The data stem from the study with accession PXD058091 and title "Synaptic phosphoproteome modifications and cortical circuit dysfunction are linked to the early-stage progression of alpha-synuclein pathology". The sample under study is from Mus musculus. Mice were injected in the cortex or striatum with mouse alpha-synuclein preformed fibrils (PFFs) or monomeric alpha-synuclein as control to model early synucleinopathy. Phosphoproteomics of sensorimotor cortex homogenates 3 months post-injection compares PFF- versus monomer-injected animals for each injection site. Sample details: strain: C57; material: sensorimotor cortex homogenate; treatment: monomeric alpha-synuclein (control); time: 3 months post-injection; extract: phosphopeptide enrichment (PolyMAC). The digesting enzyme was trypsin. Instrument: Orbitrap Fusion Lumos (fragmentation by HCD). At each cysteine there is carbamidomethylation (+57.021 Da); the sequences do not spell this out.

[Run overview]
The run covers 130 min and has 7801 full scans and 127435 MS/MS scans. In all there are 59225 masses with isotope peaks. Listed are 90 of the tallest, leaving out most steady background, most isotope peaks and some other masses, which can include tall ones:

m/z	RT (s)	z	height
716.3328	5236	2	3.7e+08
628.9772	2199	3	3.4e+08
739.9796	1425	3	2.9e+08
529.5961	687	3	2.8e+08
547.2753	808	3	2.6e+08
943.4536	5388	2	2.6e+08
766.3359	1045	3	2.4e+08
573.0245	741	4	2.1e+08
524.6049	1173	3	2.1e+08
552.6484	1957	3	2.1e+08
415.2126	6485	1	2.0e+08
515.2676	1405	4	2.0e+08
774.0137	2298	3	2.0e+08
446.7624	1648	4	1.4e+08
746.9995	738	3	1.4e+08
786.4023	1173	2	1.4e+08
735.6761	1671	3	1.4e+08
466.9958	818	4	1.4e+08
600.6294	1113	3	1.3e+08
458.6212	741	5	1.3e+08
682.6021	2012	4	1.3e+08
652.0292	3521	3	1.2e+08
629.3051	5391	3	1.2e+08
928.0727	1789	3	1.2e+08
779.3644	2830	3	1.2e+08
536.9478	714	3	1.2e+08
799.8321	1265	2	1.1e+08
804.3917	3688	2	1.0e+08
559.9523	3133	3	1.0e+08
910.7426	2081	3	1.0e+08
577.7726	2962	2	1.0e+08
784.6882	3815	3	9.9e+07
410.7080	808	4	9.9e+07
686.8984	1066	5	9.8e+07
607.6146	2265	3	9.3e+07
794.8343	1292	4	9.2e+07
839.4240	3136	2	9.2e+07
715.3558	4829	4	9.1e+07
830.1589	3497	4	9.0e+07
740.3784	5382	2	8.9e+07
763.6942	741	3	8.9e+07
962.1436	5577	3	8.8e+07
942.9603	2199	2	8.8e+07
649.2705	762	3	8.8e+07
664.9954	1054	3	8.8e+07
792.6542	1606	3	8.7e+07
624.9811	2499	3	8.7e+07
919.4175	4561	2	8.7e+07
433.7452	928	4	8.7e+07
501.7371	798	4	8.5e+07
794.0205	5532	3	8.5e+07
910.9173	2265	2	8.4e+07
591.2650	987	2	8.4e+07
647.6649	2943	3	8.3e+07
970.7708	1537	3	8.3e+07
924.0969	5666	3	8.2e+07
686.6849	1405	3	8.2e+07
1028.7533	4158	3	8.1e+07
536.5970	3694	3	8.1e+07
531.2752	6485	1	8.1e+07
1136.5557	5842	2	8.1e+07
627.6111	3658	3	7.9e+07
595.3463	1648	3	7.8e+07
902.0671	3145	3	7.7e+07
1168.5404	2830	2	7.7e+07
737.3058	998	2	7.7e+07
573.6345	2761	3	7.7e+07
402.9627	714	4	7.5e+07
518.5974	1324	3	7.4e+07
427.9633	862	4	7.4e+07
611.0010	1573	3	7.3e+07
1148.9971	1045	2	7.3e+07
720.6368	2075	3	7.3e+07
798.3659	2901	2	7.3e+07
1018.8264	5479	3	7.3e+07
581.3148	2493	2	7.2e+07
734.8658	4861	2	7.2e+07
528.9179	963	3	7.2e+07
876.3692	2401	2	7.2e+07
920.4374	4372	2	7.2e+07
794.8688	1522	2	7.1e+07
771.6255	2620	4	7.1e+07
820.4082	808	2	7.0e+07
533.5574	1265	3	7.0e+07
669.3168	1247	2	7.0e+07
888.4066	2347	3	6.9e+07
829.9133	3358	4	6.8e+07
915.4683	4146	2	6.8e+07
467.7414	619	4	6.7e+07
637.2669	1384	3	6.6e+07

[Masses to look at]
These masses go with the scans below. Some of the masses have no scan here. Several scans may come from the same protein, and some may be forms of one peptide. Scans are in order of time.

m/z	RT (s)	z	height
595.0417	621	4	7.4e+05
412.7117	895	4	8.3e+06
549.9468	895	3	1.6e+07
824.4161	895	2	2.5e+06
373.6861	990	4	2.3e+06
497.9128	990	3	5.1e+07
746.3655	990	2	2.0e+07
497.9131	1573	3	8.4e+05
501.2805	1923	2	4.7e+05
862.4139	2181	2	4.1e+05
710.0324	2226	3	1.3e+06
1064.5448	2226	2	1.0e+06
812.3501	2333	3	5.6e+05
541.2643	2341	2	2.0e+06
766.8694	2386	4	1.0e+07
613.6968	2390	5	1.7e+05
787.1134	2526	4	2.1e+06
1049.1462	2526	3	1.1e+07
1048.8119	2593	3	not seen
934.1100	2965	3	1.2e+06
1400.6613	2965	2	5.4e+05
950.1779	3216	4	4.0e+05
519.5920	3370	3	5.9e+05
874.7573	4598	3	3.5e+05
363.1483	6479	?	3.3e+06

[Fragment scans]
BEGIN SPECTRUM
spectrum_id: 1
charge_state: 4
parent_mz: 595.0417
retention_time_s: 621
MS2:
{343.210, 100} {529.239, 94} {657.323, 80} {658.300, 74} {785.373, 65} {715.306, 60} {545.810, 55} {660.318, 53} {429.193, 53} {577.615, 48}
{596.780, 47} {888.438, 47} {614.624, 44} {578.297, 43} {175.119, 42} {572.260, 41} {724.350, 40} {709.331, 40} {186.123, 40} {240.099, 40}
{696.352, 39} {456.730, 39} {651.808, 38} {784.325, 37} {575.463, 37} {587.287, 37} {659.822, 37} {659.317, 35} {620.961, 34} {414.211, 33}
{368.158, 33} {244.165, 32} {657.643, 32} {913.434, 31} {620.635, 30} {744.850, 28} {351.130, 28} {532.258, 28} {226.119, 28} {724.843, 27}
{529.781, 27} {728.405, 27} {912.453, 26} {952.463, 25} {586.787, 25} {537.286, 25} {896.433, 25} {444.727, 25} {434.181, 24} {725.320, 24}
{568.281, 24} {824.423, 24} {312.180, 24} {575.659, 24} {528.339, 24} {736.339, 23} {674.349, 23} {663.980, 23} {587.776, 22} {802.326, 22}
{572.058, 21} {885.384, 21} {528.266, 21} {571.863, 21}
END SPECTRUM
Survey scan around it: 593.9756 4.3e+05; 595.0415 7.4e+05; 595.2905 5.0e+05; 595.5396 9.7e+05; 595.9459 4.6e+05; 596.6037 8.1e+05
Rank 1: LREEEQQQQQQQQQQQHR
Posterior probability: 99%
Fragment assignments: y1 = 175.119, y2 = 312.180, y8-NH3²⁺ = 532.258, b5 = 657.323, y15³⁺ = 660.318, y5 = 696.352, y11-NH3²⁺ = 724.350, b6 = 785.373, y6 = 824.423, b14-H2O²⁺ = 896.433, b7 = 913.434, y7 = 952.463

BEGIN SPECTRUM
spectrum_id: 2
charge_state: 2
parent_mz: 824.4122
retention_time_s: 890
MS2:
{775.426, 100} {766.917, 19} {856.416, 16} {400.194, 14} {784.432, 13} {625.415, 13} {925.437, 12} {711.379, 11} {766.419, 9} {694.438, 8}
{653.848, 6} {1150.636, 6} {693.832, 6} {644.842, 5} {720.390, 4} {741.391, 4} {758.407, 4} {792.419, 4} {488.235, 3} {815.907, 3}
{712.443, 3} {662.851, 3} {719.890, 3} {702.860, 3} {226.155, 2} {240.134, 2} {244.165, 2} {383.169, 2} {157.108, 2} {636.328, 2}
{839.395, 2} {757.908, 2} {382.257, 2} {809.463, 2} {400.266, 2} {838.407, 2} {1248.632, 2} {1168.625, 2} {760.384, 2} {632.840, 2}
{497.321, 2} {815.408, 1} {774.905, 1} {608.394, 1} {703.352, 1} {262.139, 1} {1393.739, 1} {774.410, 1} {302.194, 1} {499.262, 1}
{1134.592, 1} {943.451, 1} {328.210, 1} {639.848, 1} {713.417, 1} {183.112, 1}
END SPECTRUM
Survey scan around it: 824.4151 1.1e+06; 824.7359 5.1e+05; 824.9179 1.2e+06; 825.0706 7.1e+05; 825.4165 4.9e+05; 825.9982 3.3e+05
Rank 1: RAGDVLEDS[+79.9663]PKRPK
Posterior probability: 90%
Fragment assignments: y2-H2O = 226.155, y2 = 244.165, y3-H2O = 382.257, b4-NH3 = 383.169, b4 = 400.194, y3 = 400.266, b5 = 499.262, y5-NH3 = 608.394, y5 = 625.415, b12-H3PO4²⁺ = 653.848, b12-H2O²⁺ = 693.832, y6-H3PO4 = 694.438, b7 = 741.391, y6-H2O = 774.410, p-H3PO4²⁺ = 775.426, y6 = 792.419, y7-H3PO4 = 809.463, p-H2O²⁺ = 815.408, p-NH3²⁺ = 815.907, b8-H2O = 838.407, b8-NH3 = 839.395, b8 = 856.416, b9-H3PO4 = 925.437, y10 = 1248.632, y13-H3PO4 = 1393.739

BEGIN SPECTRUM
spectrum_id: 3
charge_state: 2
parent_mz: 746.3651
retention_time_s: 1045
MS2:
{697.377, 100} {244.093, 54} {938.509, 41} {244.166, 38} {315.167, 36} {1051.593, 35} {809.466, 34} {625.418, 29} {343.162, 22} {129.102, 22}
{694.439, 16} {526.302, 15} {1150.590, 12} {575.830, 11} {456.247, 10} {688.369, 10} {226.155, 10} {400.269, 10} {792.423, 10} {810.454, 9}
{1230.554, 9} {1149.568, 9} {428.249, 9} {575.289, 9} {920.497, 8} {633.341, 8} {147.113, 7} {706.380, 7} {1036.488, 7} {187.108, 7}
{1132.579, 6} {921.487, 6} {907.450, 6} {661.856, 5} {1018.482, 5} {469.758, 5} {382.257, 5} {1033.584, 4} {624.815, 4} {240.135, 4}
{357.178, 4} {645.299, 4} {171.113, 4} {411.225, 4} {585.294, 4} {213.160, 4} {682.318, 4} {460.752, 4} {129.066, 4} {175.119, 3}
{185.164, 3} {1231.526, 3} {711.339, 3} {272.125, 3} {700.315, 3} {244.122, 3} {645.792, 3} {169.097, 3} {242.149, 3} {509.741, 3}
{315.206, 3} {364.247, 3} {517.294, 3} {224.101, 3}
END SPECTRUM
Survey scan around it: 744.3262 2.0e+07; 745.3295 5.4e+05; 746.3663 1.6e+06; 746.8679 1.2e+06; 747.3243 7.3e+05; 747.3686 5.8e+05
Compared with scan 2, the neutral mass is about 156.09 Da lighter. The peaks in common include scan 2's y2, y3, y5 and y6. Shifted by that mass: that scan's b4 to 244.093 (b3 here), b5 to 343.162 (b4 here), b7 to 585.294 (b6 here), b8 to 700.315 (b7 here).
Rank 1: AGDVLEDS[+79.9663]PKRPK
Posterior probability: 99%
Fragment assignments: b2 = 129.066, y1-H2O = 129.102, y1 = 147.113, internal-VL-CO = 185.164, internal-VL = 213.160, y2-H2O = 226.155, b3 = 244.093, y2 = 244.166, internal-GDV = 272.125, a4 = 315.167, b4 = 343.162, y3-H2O = 382.257, y3 = 400.269, a5 = 428.249, b5 = 456.247, y8-H3PO4²⁺ = 469.758, y8-H2O²⁺ = 509.741, y9-H3PO4²⁺ = 526.302, y9²⁺ = 575.289, y10-H3PO4²⁺ = 575.830, b6 = 585.294, y10²⁺ = 624.815, y5 = 625.418, y11-H3PO4²⁺ = 633.341, y12-H3PO4²⁺ = 661.856, y6-H3PO4 = 694.439, p-H3PO4²⁺ = 697.377, b7 = 700.315, y6 = 792.423, y7-H3PO4 = 809.466, y7 = 907.450, y8-H3PO4 = 938.509, y8-H2O = 1018.482, y8 = 1036.488, y9-H3PO4 = 1051.593, y9 = 1149.568, b11-H3PO4 = 1150.590, b11-H2O = 1230.554, b11-NH3 = 1231.526

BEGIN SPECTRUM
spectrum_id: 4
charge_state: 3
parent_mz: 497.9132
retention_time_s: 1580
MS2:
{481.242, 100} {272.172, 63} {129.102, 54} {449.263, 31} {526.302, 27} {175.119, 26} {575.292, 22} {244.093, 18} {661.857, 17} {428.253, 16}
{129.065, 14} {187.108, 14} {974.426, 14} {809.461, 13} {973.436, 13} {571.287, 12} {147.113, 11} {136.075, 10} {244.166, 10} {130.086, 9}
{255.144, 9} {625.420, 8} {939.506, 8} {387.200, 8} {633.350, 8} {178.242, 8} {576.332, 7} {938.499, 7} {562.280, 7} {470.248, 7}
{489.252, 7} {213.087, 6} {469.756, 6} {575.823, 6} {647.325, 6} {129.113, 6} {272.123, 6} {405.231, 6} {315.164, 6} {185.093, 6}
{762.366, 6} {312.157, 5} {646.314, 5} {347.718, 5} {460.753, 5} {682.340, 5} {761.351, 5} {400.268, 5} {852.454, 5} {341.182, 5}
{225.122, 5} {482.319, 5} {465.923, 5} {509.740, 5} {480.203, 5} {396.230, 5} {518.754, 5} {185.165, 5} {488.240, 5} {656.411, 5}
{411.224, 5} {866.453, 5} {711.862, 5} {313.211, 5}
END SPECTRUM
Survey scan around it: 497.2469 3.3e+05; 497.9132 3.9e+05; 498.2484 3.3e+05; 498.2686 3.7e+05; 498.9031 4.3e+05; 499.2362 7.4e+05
The same neutral mass as scan 3, in a different charge state, but 9 min later. Recurring here: scan 3's b2, b3, y1, y2, y3, y5 and y9²⁺.
Rank 1: AGDVLEDS[+79.9663]PKRPK
Posterior probability: 99%
Fragment assignments: b2 = 129.065, y1-H2O = 129.102, imm R = 129.113, y1-NH3 = 130.086, y1 = 147.113, b3 = 244.093, y2 = 244.166, internal-GDV = 272.123, y5²⁺ = 313.211, y6-H3PO4²⁺ = 347.718, y3 = 400.268, y7-H3PO4²⁺ = 405.231, y8-H3PO4²⁺ = 469.756, y8-H2O²⁺ = 509.740, y8²⁺ = 518.754, y9-H3PO4²⁺ = 526.302, y9²⁺ = 575.292, y10-H3PO4²⁺ = 575.823, y5 = 625.420, y11-H3PO4²⁺ = 633.350, y12-H3PO4²⁺ = 661.857, y11²⁺ = 682.340, y7-H3PO4 = 809.461, y8-H3PO4 = 938.499, y8-H3PO4 iso1 = 939.506

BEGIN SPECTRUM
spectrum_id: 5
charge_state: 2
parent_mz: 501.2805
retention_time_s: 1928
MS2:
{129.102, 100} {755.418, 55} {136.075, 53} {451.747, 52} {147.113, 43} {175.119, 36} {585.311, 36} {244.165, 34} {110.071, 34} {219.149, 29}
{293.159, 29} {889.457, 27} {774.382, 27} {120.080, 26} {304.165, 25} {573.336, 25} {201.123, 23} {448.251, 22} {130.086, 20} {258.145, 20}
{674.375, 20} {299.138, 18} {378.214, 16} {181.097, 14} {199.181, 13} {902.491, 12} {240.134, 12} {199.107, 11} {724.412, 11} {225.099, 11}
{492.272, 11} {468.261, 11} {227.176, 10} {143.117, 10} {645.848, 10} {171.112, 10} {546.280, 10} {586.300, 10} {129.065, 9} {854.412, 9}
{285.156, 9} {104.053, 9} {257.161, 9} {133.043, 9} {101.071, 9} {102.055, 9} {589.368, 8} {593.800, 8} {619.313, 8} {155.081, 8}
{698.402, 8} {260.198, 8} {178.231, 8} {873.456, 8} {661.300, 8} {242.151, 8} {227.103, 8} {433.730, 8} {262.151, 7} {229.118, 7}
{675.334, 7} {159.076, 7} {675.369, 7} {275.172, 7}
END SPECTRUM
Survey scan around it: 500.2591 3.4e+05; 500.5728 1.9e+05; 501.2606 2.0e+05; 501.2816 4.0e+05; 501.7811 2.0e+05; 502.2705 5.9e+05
Rank 1: VFGLHSVSR
Posterior probability: 99%
Fragment assignments: imm H = 110.071, imm F = 120.080, y1 = 175.119, a2 = 219.149, y2 = 262.151, y5²⁺ = 293.159, b3 = 304.165, y7²⁺ = 378.214, y4 = 448.251, y8²⁺ = 451.747, p-H2O²⁺ = 492.272, y5 = 585.311, y6 = 698.402, y7 = 755.418, y8 = 902.491

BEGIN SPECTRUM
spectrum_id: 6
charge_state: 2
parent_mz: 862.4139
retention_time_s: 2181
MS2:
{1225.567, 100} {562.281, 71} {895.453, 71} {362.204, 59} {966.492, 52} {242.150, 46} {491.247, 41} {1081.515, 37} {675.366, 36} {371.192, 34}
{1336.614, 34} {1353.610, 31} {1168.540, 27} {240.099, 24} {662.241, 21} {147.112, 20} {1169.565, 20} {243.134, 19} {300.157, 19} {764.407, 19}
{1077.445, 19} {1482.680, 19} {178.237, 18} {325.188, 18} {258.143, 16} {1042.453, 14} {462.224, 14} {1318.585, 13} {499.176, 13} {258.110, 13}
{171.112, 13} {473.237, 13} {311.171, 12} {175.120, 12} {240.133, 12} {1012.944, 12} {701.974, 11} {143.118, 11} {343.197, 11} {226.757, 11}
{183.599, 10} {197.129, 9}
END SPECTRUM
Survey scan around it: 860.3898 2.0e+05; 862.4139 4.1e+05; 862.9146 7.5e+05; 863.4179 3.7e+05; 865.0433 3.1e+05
Rank 1: AGLEQGSDAGYLAESQK
Posterior probability: 99%
Fragment assignments: internal-GL-CO = 143.118, y1 = 147.112, internal-GL = 171.112, internal-EQ-H2O = 240.099, b3 = 242.150, internal-LE = 243.134, internal-EQ = 258.110, y2-NH3 = 258.143, internal-GLE = 300.157, a4 = 343.197, y3 = 362.204, b4 = 371.192, y4-H2O = 473.237, y4 = 491.247, y5 = 562.281, y6 = 675.366, y8 = 895.453, y9 = 966.492, y10 = 1081.515, y11 = 1168.540, y12 = 1225.567, y13-NH3 = 1336.614, y13 = 1353.610, y14 = 1482.680

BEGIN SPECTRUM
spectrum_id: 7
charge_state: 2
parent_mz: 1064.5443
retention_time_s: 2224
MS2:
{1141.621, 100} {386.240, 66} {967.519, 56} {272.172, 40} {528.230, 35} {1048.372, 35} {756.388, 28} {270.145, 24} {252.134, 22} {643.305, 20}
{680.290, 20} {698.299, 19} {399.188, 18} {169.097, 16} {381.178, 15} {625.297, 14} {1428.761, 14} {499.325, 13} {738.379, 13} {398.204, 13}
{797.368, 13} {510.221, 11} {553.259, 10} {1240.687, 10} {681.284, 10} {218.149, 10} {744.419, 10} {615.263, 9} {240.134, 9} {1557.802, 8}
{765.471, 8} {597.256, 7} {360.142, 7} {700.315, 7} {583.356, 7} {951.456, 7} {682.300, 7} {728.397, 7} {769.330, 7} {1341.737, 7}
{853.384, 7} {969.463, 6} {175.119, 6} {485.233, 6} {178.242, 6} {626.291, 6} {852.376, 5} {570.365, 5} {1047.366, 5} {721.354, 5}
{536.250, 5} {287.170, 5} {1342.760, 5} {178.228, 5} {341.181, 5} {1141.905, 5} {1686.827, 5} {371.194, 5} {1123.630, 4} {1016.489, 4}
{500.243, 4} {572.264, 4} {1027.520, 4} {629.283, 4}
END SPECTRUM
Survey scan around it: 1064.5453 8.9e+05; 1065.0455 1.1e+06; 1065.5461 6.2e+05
Rank 1: ATPATEESTVPATQSSALPAAK
Posterior probability: 98%
Fragment assignments: y2 = 218.149, internal-PAA = 240.134, b3-H2O = 252.134, b3 = 270.145, b4 = 341.181, internal-TEE = 360.142, internal-TPAT = 371.194, y4 = 386.240, internal-PATQ = 398.204, internal-PATE = 399.188, internal-PATQS = 485.233, y5 = 499.325, internal-PATEE = 528.230, b6-H2O = 553.259, y6 = 570.365, internal-PATQSS = 572.264, internal-PATEES = 615.263, b7-H2O = 682.300, b7 = 700.315, y8 = 744.419, b8-H2O = 769.330, b10-H2O = 969.463, y12 = 1141.621, y13 = 1240.687, y14 = 1341.737, y15 = 1428.761, y16 = 1557.802

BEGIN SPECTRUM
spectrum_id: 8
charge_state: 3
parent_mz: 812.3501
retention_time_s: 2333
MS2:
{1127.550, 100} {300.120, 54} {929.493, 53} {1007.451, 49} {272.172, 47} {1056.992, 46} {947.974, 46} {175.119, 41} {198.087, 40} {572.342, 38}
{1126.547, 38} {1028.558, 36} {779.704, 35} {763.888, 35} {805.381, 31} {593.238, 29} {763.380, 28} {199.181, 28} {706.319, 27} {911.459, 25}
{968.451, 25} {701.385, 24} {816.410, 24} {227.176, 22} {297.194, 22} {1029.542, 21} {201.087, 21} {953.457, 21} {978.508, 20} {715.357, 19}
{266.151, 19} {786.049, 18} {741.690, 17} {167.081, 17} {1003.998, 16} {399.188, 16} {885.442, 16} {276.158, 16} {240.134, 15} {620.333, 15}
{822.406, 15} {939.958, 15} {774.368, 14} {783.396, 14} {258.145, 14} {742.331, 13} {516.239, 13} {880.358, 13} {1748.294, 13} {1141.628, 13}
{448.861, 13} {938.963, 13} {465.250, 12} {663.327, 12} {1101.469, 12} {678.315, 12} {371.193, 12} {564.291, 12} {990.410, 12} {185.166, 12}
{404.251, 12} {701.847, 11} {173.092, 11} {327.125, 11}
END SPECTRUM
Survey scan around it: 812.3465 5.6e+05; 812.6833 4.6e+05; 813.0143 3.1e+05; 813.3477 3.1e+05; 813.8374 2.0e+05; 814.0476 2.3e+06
Rank 1: GSAEGS[+79.9663]S[+79.9663]DEEGKLVIDEPAKEK
Posterior probability: 55%
Could also be: GS[+79.9663]AEGS[+79.9663]SDEEGKLVIDEPAKEK (confidence 20%); GS[+79.9663]AEGSS[+79.9663]DEEGKLVIDEPAKEK (confidence 15%)
The doubt is over which residue is modified.
Fragment assignments under the best match: b3-H2O = 198.087, y2-H2O = 258.145, y2 = 276.158, internal-PAK = 297.194, b4-H2O = 327.125, y3 = 404.251, y8²⁺ = 465.250, y5 = 572.342, y6 = 701.385, y7 = 816.410, y8 = 929.493, y17-H3PO4²⁺ = 968.451, y9 = 1028.558, y19-H2O²⁺ = 1101.469

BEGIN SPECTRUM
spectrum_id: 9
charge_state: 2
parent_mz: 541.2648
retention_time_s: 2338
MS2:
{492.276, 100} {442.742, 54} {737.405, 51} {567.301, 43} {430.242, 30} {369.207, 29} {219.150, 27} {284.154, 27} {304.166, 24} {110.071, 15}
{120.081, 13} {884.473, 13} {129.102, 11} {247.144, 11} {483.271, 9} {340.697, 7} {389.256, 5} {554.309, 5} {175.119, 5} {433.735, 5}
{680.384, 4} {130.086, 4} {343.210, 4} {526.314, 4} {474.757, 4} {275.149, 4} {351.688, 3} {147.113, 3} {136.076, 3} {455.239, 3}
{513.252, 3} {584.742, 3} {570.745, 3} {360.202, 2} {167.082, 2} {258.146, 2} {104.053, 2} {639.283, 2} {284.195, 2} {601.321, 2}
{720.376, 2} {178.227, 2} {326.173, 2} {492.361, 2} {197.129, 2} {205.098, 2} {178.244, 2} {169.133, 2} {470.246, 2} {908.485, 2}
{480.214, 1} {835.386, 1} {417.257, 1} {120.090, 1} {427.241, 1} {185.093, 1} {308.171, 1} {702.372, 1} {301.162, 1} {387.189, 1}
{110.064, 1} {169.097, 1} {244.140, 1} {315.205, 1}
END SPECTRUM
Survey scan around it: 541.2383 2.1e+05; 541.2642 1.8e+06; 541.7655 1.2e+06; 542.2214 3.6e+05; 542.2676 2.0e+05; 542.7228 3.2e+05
Against scan 5, this peptide measures about 79.97 Da heavier. Shared peaks include scan 5's b3 and y1. Moved by the same mass: scan 5's y7 to 835.386.
Rank 1: VFGLHSVS[+79.9663]R
Posterior probability: 85%
Could also be: VFGLHS[+79.9663]VSR (confidence 15%)
The doubt is over which residue is modified.
Fragment assignments under the best match: imm H = 110.071, imm F = 120.081, y1 = 175.119, internal-FG = 205.098, a2 = 219.150, y2-H3PO4 = 244.140, b2 = 247.144, y5-H3PO4²⁺ = 284.154, b3 = 304.166, internal-GLH = 308.171, y6-H3PO4²⁺ = 340.697, y3-H3PO4 = 343.210, y7-H3PO4²⁺ = 369.207, y4-H3PO4 = 430.242, y8-H3PO4²⁺ = 442.742, internal-FGLH = 455.239, p-H3PO4²⁺ = 492.276, a5 = 526.314, b5 = 554.309, y5-H3PO4 = 567.301, y6-H3PO4 = 680.384, y7-H3PO4 = 737.405, y7 = 835.386, y8-H3PO4 = 884.473

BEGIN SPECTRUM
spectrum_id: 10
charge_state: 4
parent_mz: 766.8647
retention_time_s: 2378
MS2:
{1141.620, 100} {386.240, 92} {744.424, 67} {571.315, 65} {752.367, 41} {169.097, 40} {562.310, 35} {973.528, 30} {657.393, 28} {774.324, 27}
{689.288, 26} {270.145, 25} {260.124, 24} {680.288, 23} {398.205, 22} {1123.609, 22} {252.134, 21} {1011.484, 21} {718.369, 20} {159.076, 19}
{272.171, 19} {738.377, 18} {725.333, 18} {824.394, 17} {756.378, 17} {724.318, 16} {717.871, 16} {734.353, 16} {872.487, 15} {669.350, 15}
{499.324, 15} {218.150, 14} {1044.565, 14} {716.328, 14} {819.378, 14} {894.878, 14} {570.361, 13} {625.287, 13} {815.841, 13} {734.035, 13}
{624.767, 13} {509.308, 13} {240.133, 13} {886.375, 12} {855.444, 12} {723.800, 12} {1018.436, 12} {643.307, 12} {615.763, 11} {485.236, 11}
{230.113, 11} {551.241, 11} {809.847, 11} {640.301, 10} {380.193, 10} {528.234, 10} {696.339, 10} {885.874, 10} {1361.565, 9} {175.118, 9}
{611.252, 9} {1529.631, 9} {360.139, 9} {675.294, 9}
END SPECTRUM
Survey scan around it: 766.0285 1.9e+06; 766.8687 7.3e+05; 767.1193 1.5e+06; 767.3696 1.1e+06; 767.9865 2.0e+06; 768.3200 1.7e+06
Compared with scan 7, the neutral mass is about 936.36 Da heavier. Recurring here: that scan's y2, y4, y5, y6, y8 and y12.
Rank 1: SATPATDGRAT[+79.9663]PATEESTVPATQSSALPAAK
Posterior probability: 60%
Could also be: SATPAT[+79.9663]DGRATPATEESTVPATQSSALPAAK (confidence 15%)
The doubt is over which residue is modified.
Fragment assignments under the best match: b2 = 159.076, internal-PA = 169.097, y2 = 218.150, internal-TQ = 230.113, internal-PAA = 240.133, internal-ATP-H2O = 252.134, b3 = 260.124, internal-ATP = 270.145, internal-TEE = 360.139, y4 = 386.240, internal-PATQ = 398.205, internal-PATQS = 485.236, y5 = 499.324, y12-H2O²⁺ = 562.310, y6 = 570.361, y12²⁺ = 571.315, y7 = 657.393, y8 = 744.424, b16-H2O²⁺ = 809.847, y9 = 872.487, y10 = 973.528, b11-H3PO4 = 1011.484, y11 = 1044.565, y12-H2O = 1123.609, y12 = 1141.620, b14-NH3 = 1361.565

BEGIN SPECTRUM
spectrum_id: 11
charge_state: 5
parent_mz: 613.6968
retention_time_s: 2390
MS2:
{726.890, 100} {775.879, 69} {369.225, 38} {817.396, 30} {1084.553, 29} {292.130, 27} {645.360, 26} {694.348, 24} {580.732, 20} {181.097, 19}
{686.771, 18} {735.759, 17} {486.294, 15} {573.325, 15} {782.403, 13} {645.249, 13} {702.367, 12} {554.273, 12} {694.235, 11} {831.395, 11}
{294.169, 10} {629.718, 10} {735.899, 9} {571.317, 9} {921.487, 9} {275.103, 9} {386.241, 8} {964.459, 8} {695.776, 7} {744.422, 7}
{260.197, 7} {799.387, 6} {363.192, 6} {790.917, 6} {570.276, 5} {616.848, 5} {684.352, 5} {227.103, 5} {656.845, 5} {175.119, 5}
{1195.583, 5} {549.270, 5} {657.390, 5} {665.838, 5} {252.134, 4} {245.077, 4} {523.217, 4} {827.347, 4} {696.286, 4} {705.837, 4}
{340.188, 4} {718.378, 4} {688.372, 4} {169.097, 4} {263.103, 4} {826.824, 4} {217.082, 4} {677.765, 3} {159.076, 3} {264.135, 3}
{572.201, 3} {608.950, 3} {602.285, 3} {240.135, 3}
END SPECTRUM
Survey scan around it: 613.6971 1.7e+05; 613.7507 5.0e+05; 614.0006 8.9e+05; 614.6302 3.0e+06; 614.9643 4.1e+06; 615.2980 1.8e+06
Rank 1: SATPATDGRAT[+79.9663]PATEESTVPATQSSALPAAK
Posterior probability: 25%
Could also be: SAT[+79.9663]PATDGRATPATEESTVPATQSSALPAAK (confidence 20%)
The doubt is over which residue is modified.
Fragment assignments under the best match: b2 = 159.076, y4 = 386.241, y12²⁺ = 571.317, y7 = 657.390, y8 = 744.422

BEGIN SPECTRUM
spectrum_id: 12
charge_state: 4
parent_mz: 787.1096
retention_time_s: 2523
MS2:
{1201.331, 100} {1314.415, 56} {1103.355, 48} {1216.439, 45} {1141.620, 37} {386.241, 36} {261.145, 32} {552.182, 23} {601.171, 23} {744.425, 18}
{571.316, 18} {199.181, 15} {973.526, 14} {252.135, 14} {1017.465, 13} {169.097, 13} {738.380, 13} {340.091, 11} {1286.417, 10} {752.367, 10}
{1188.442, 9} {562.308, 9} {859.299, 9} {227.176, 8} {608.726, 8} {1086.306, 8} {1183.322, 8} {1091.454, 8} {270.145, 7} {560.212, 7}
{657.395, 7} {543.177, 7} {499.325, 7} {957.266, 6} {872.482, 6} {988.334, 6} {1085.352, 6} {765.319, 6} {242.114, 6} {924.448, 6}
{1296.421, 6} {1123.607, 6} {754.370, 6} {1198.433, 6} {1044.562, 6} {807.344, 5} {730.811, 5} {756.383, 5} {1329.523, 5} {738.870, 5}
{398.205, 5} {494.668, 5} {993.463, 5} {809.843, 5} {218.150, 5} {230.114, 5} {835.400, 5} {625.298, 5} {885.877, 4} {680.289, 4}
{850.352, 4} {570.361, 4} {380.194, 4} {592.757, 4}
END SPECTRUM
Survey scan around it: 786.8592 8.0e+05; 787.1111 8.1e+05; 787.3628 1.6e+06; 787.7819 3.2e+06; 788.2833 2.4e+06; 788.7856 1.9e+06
Rank 1: SAT[+79.9663]PATDGRAT[+79.9663]PATEESTVPATQSSALPAAK at M+1
Posterior probability: 40%
Could also be: S[+79.9663]ATPATDGRAT[+79.9663]PATEESTVPATQSSALPAAK at M+1 (confidence 30%); SAT[+79.9663]PAT[+79.9663]DGRATPATEESTVPATQSSALPAAK at M+1 (confidence 5%); S[+79.9663]ATPAT[+79.9663]DGRATPATEESTVPATQSSALPAAK at M+1 (confidence 5%)
The doubt is over which residue is modified.
Fragment assignments under the best match: y2 = 218.150, b3-H3PO4 = 242.114, internal-PAT-H2O = 252.135, internal-PAT = 270.145, b3 = 340.091, y4 = 386.241, internal-PATQ = 398.205, y5 = 499.325, y12-H2O²⁺ = 562.308, y6 = 570.361, y12²⁺ = 571.316, y7 = 657.395, y8 = 744.425, b16-H3PO4²⁺ = 809.843, y9 = 872.482, y10 = 973.526, y11 = 1044.562, b11-H3PO4 = 1091.454, y12-H2O = 1123.607, y12 = 1141.620

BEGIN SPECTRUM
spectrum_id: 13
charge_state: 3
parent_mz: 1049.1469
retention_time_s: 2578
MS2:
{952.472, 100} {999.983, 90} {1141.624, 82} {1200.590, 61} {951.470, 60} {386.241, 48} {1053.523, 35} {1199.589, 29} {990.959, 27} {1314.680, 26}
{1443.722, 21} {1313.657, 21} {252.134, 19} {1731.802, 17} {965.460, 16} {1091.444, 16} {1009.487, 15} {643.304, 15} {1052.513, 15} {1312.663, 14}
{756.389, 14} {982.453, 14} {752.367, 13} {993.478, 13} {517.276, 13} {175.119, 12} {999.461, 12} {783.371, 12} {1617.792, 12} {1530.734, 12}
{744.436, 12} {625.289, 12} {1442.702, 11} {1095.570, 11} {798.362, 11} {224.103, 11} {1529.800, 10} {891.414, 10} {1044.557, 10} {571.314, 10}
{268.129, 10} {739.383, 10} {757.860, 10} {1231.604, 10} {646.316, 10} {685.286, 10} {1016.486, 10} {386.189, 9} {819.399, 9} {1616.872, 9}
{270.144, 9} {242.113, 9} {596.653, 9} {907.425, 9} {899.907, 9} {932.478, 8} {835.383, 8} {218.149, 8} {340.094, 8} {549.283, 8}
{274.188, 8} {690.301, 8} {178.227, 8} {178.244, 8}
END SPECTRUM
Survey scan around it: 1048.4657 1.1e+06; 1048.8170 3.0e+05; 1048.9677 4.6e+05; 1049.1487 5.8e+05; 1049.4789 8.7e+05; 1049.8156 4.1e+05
Rank 1: S[+79.9663]ATPATDGRAT[+79.9663]PATEESTVPATQSSALPAAK at M+1
Posterior probability: 30%
Could also be: SAT[+79.9663]PATDGRAT[+79.9663]PATEESTVPATQSSALPAAK at M+1 (confidence 15%); S[+79.9663]ATPAT[+79.9663]DGRATPATEESTVPATQSSALPAAK at M+1 (confidence 5%)
The doubt is over which residue is modified.
Fragment assignments under the best match: y2 = 218.149, b3-H3PO4 = 242.113, b3 = 340.094, y4 = 386.241, y12²⁺ = 571.314, y8 = 744.436, y11 = 1044.557, b11-H3PO4 = 1091.444, y12 = 1141.624

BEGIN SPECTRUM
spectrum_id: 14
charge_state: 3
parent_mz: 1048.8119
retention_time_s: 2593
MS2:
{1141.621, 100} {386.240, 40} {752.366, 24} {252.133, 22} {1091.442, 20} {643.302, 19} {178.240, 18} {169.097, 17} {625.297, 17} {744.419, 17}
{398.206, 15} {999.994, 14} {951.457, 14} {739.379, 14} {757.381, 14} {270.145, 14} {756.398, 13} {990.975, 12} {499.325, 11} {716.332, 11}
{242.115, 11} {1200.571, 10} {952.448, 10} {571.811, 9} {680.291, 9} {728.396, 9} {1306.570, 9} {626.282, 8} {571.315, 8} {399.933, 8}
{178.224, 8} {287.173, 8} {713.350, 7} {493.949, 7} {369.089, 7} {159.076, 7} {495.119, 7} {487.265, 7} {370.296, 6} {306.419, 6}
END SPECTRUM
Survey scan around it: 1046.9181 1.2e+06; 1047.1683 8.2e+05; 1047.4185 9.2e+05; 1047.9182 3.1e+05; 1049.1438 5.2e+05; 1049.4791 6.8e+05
Against scan 7, the neutral mass is about 1016.34 Da heavier. Recurring here: scan 7's y4, y5, y8 and y12.
Rank 1: SAT[+79.9663]PATDGRAT[+79.9663]PATEESTVPATQSSALPAAK
Posterior probability: 50%
Could also be: SATPAT[+79.9663]DGRAT[+79.9663]PATEESTVPATQSSALPAAK (confidence 10%); SAT[+79.9663]PATDGRATPATEES[+79.9663]TVPATQSSALPAAK (confidence 10%)
The doubt is over which residue is modified.
Fragment assignments under the best match: b2 = 159.076, b3-H3PO4 = 242.115, internal-PAT-H2O = 252.133, internal-PAT = 270.145, y4 = 386.240, internal-PATQ = 398.206, y10²⁺ = 487.265, y5 = 499.325, y12²⁺ = 571.315, b7-H3PO4 = 626.282, y8 = 744.419, b11-H3PO4 = 1091.442, y12 = 1141.621

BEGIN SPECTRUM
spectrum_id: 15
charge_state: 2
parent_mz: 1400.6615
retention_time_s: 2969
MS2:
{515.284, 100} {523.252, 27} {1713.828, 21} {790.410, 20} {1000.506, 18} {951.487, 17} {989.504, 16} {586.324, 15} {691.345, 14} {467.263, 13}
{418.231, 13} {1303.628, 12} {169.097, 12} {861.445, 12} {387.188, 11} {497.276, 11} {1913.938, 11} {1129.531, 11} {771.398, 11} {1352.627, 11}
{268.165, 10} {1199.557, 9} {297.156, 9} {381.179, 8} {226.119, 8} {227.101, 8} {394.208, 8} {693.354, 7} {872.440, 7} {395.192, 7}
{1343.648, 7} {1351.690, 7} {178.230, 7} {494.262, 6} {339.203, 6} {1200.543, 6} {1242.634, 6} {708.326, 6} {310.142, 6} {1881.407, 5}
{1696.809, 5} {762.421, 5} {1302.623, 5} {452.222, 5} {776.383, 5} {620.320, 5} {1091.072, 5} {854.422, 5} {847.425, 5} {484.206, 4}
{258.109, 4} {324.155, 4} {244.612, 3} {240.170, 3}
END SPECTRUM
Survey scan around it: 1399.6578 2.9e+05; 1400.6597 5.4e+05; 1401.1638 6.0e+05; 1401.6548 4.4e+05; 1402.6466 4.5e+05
Rank 1: AAAT[+79.9663]PEPAVAQPDSTALEGATGQAPPSSK
Posterior probability: 99%
Fragment assignments: internal-PA = 169.097, internal-QP = 226.119, internal-PE = 227.101, internal-EGA = 258.109, internal-PAV = 268.165, b4-H3PO4 = 297.156, internal-PEP = 324.155, internal-PAVA = 339.203, b5-H3PO4 = 394.208, internal-PEPA = 395.192, y4 = 418.231, internal-PAVAQ = 467.263, internal-PEPAV = 494.262, y5-H2O = 497.276, y5 = 515.284, b6-H3PO4 = 523.252, y6 = 586.324, b8-H3PO4 = 691.345, y8 = 771.398, b9-H3PO4 = 790.410, y9-H2O = 854.422, b10-H3PO4 = 861.445, y9 = 872.440, b11-H3PO4 = 989.504, y11 = 1000.506, y12 = 1129.531, y13 = 1242.634, p-H3PO4²⁺ = 1351.690, y18-NH3 = 1696.809, y18 = 1713.828

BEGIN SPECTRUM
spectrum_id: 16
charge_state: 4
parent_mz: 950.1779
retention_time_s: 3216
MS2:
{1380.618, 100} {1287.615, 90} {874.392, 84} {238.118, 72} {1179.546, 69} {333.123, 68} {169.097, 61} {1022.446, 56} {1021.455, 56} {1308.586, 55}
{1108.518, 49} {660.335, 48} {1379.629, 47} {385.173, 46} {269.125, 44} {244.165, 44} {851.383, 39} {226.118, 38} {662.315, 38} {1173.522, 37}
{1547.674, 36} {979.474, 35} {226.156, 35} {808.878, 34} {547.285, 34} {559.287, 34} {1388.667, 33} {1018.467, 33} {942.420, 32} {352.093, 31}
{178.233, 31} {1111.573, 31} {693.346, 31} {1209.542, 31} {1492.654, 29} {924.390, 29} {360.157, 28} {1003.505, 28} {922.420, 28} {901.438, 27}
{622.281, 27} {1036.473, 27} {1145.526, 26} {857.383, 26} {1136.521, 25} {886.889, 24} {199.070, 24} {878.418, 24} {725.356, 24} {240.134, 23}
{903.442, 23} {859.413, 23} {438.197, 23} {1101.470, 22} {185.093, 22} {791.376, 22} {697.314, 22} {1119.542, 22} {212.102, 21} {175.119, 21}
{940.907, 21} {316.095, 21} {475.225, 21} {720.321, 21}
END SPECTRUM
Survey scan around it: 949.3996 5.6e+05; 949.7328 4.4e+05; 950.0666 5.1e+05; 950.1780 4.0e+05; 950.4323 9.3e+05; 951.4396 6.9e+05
Rank 1: SAT[+79.9663]PATDGSATPATDGSVTPATDGSITPATDGSVTPATDR
Posterior probability: 20%
Could also be: SATPATDGSAT[+79.9663]PATDGSVTPATDGSITPATDGSVTPATDR (confidence 15%); S[+79.9663]ATPATDGSATPATDGSVTPATDGSITPATDGSVTPATDR (confidence 10%); SATPATDGS[+79.9663]ATPATDGSVTPATDGSITPATDGSVTPATDR (confidence 10%)
The doubt is over which residue is modified.
Fragment assignments under the best match: y1 = 175.119, y5 = 559.287, y6 = 660.335, y9 = 903.442, y19-H2O²⁺ = 922.420, b11-H3PO4 = 942.420, y10 = 1018.467, y11 = 1119.542, y12-NH3 = 1173.522, y13 = 1287.615, y29²⁺ = 1379.629, y14 = 1388.667

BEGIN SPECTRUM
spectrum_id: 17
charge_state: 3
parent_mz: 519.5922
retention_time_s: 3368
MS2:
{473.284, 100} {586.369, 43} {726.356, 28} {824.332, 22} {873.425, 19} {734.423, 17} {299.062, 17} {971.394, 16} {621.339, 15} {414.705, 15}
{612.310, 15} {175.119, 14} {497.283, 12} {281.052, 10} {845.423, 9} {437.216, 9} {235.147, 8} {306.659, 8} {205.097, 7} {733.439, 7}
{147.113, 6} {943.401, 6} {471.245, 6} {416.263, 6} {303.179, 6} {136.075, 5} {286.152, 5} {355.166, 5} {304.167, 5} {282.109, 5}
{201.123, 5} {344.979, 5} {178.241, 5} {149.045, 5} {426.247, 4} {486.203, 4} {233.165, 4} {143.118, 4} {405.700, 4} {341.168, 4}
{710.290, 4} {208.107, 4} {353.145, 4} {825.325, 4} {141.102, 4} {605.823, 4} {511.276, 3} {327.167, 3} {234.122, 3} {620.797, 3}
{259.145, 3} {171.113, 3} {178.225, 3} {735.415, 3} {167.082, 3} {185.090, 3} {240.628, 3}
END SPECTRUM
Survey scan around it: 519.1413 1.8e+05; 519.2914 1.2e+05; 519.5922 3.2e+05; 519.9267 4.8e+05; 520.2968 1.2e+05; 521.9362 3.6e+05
Rank 1: RSLS[+79.9663]ADNFIGIQR
Posterior probability: 60%
Could also be: RS[+79.9663]LSADNFIGIQR (confidence 40%)
The doubt is over which residue is modified.
Fragment assignments under the best match: internal-IG-CO = 143.118, internal-IG = 171.113, y1 = 175.119, internal-SL = 201.123, y2-NH3 = 286.152, y2 = 303.179, b6-H3PO4²⁺ = 306.659, y3 = 416.263, b4-H3PO4 = 426.247, b8-H3PO4²⁺ = 437.216, y4 = 473.284, b8²⁺ = 486.203, b5-H3PO4 = 497.283, y5 = 586.369, b6-H3PO4 = 612.310, b6 = 710.290, b7-H3PO4 = 726.356, y6 = 733.439, b7 = 824.332, b8-H3PO4 = 873.425, a8 = 943.401, b8 = 971.394

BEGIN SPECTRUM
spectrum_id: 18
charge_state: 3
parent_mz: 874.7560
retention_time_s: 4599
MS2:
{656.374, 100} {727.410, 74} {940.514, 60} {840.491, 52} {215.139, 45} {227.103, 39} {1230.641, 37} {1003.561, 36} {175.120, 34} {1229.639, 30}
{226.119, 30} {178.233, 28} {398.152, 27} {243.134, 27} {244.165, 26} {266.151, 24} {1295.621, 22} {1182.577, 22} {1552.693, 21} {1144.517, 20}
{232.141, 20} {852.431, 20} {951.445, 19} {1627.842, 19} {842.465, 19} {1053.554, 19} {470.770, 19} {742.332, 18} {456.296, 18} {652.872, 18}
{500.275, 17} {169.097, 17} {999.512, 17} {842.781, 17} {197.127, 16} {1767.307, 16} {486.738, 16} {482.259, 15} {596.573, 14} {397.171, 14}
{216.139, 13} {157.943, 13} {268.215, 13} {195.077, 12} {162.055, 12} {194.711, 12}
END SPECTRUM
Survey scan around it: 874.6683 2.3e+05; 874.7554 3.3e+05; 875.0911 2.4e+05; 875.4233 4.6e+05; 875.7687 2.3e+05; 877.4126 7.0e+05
Rank 1: LEN[+0.9840]GLIKEPCGT[+79.9663]PEYLAPEVVGR
Posterior probability: 90%
Fragment assignments: internal-AP = 169.097, y1 = 175.120, a2 = 215.139, internal-EP = 227.103, y2 = 232.141, b2 = 243.134, b4-H2O = 397.171, b4-NH3 = 398.152, internal-PEVVG = 482.259, y6 = 656.374, y7 = 727.410, y8 = 840.491, y9 = 1003.561, y11 = 1229.639, y11 iso1 = 1230.641, b12-H3PO4 = 1295.621

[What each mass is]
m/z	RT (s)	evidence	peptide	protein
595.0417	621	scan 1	LREEEQQQQQQQQQQQHR	Lemd3
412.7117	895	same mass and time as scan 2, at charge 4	RAGDVLEDS[+79.9663]PKRPK	Hdgf
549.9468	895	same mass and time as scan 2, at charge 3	RAGDVLEDS[+79.9663]PKRPK	Hdgf
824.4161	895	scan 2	RAGDVLEDS[+79.9663]PKRPK	Hdgf
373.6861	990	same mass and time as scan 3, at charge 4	AGDVLEDS[+79.9663]PKRPK	Hdgf
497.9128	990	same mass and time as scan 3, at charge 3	AGDVLEDS[+79.9663]PKRPK	Hdgf
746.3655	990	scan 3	AGDVLEDS[+79.9663]PKRPK	Hdgf
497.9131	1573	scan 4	AGDVLEDS[+79.9663]PKRPK	Hdgf
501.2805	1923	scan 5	VFGLHSVSR	Crmp1
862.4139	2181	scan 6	AGLEQGSDAGYLAESQK	Hadha
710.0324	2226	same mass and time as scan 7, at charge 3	ATPATEESTVPATQSSALPAAK	Camkv
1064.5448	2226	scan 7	ATPATEESTVPATQSSALPAAK	Camkv
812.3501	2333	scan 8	GSAEGS[+79.9663]S[+79.9663]DEEGKLVIDEPAKEK (site uncertain)	Hdgf
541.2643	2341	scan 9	VFGLHSVS[+79.9663]R (site uncertain)	Crmp1
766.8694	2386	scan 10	SATPATDGRAT[+79.9663]PATEESTVPATQSSALPAAK (uncertain)	Camkv, if the peptide is right
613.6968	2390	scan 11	SATPATDGRAT[+79.9663]PATEESTVPATQSSALPAAK (only a guess)	Camkv, if the peptide is right
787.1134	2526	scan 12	SAT[+79.9663]PATDGRAT[+79.9663]PATEESTVPATQSSALPAAK at M+1 (only a guess)	Camkv, if the peptide is right
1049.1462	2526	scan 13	S[+79.9663]ATPATDGRAT[+79.9663]PATEESTVPATQSSALPAAK at M+1 (only a guess)	Camkv, if the peptide is right
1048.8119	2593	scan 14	SAT[+79.9663]PATDGRAT[+79.9663]PATEESTVPATQSSALPAAK (uncertain)	Camkv, if the peptide is right
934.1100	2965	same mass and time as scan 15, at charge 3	AAAT[+79.9663]PEPAVAQPDSTALEGATGQAPPSSK	Camkv
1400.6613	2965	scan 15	AAAT[+79.9663]PEPAVAQPDSTALEGATGQAPPSSK	Camkv
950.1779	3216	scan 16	SAT[+79.9663]PATDGSATPATDGSVTPATDGSITPATDGSVTPATDR (only a guess)	Camkv, if the peptide is right
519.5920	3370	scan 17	RSLS[+79.9663]ADNFIGIQR (site uncertain)	Ccnyl1
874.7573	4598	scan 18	LEN[+0.9840]GLIKEPCGT[+79.9663]PEYLAPEVVGR	Camkv
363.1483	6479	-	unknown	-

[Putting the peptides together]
- Scans 2, 3, 4 and 8: 3 peptides of Hepatoma-derived growth factor (Hdgf, P51859). These scans cover residues 127-148 and 157-170 of its 237 residues.
- Scans 7, 15 and 18: 3 peptides of CaM kinase-like vesicle-associated protein (Camkv, Q3UHL1). These scans cover residues 172-194 and 445-495 of its 512 residues. Scans 10, 11, 12, 13, 14 and 16 may belong here too.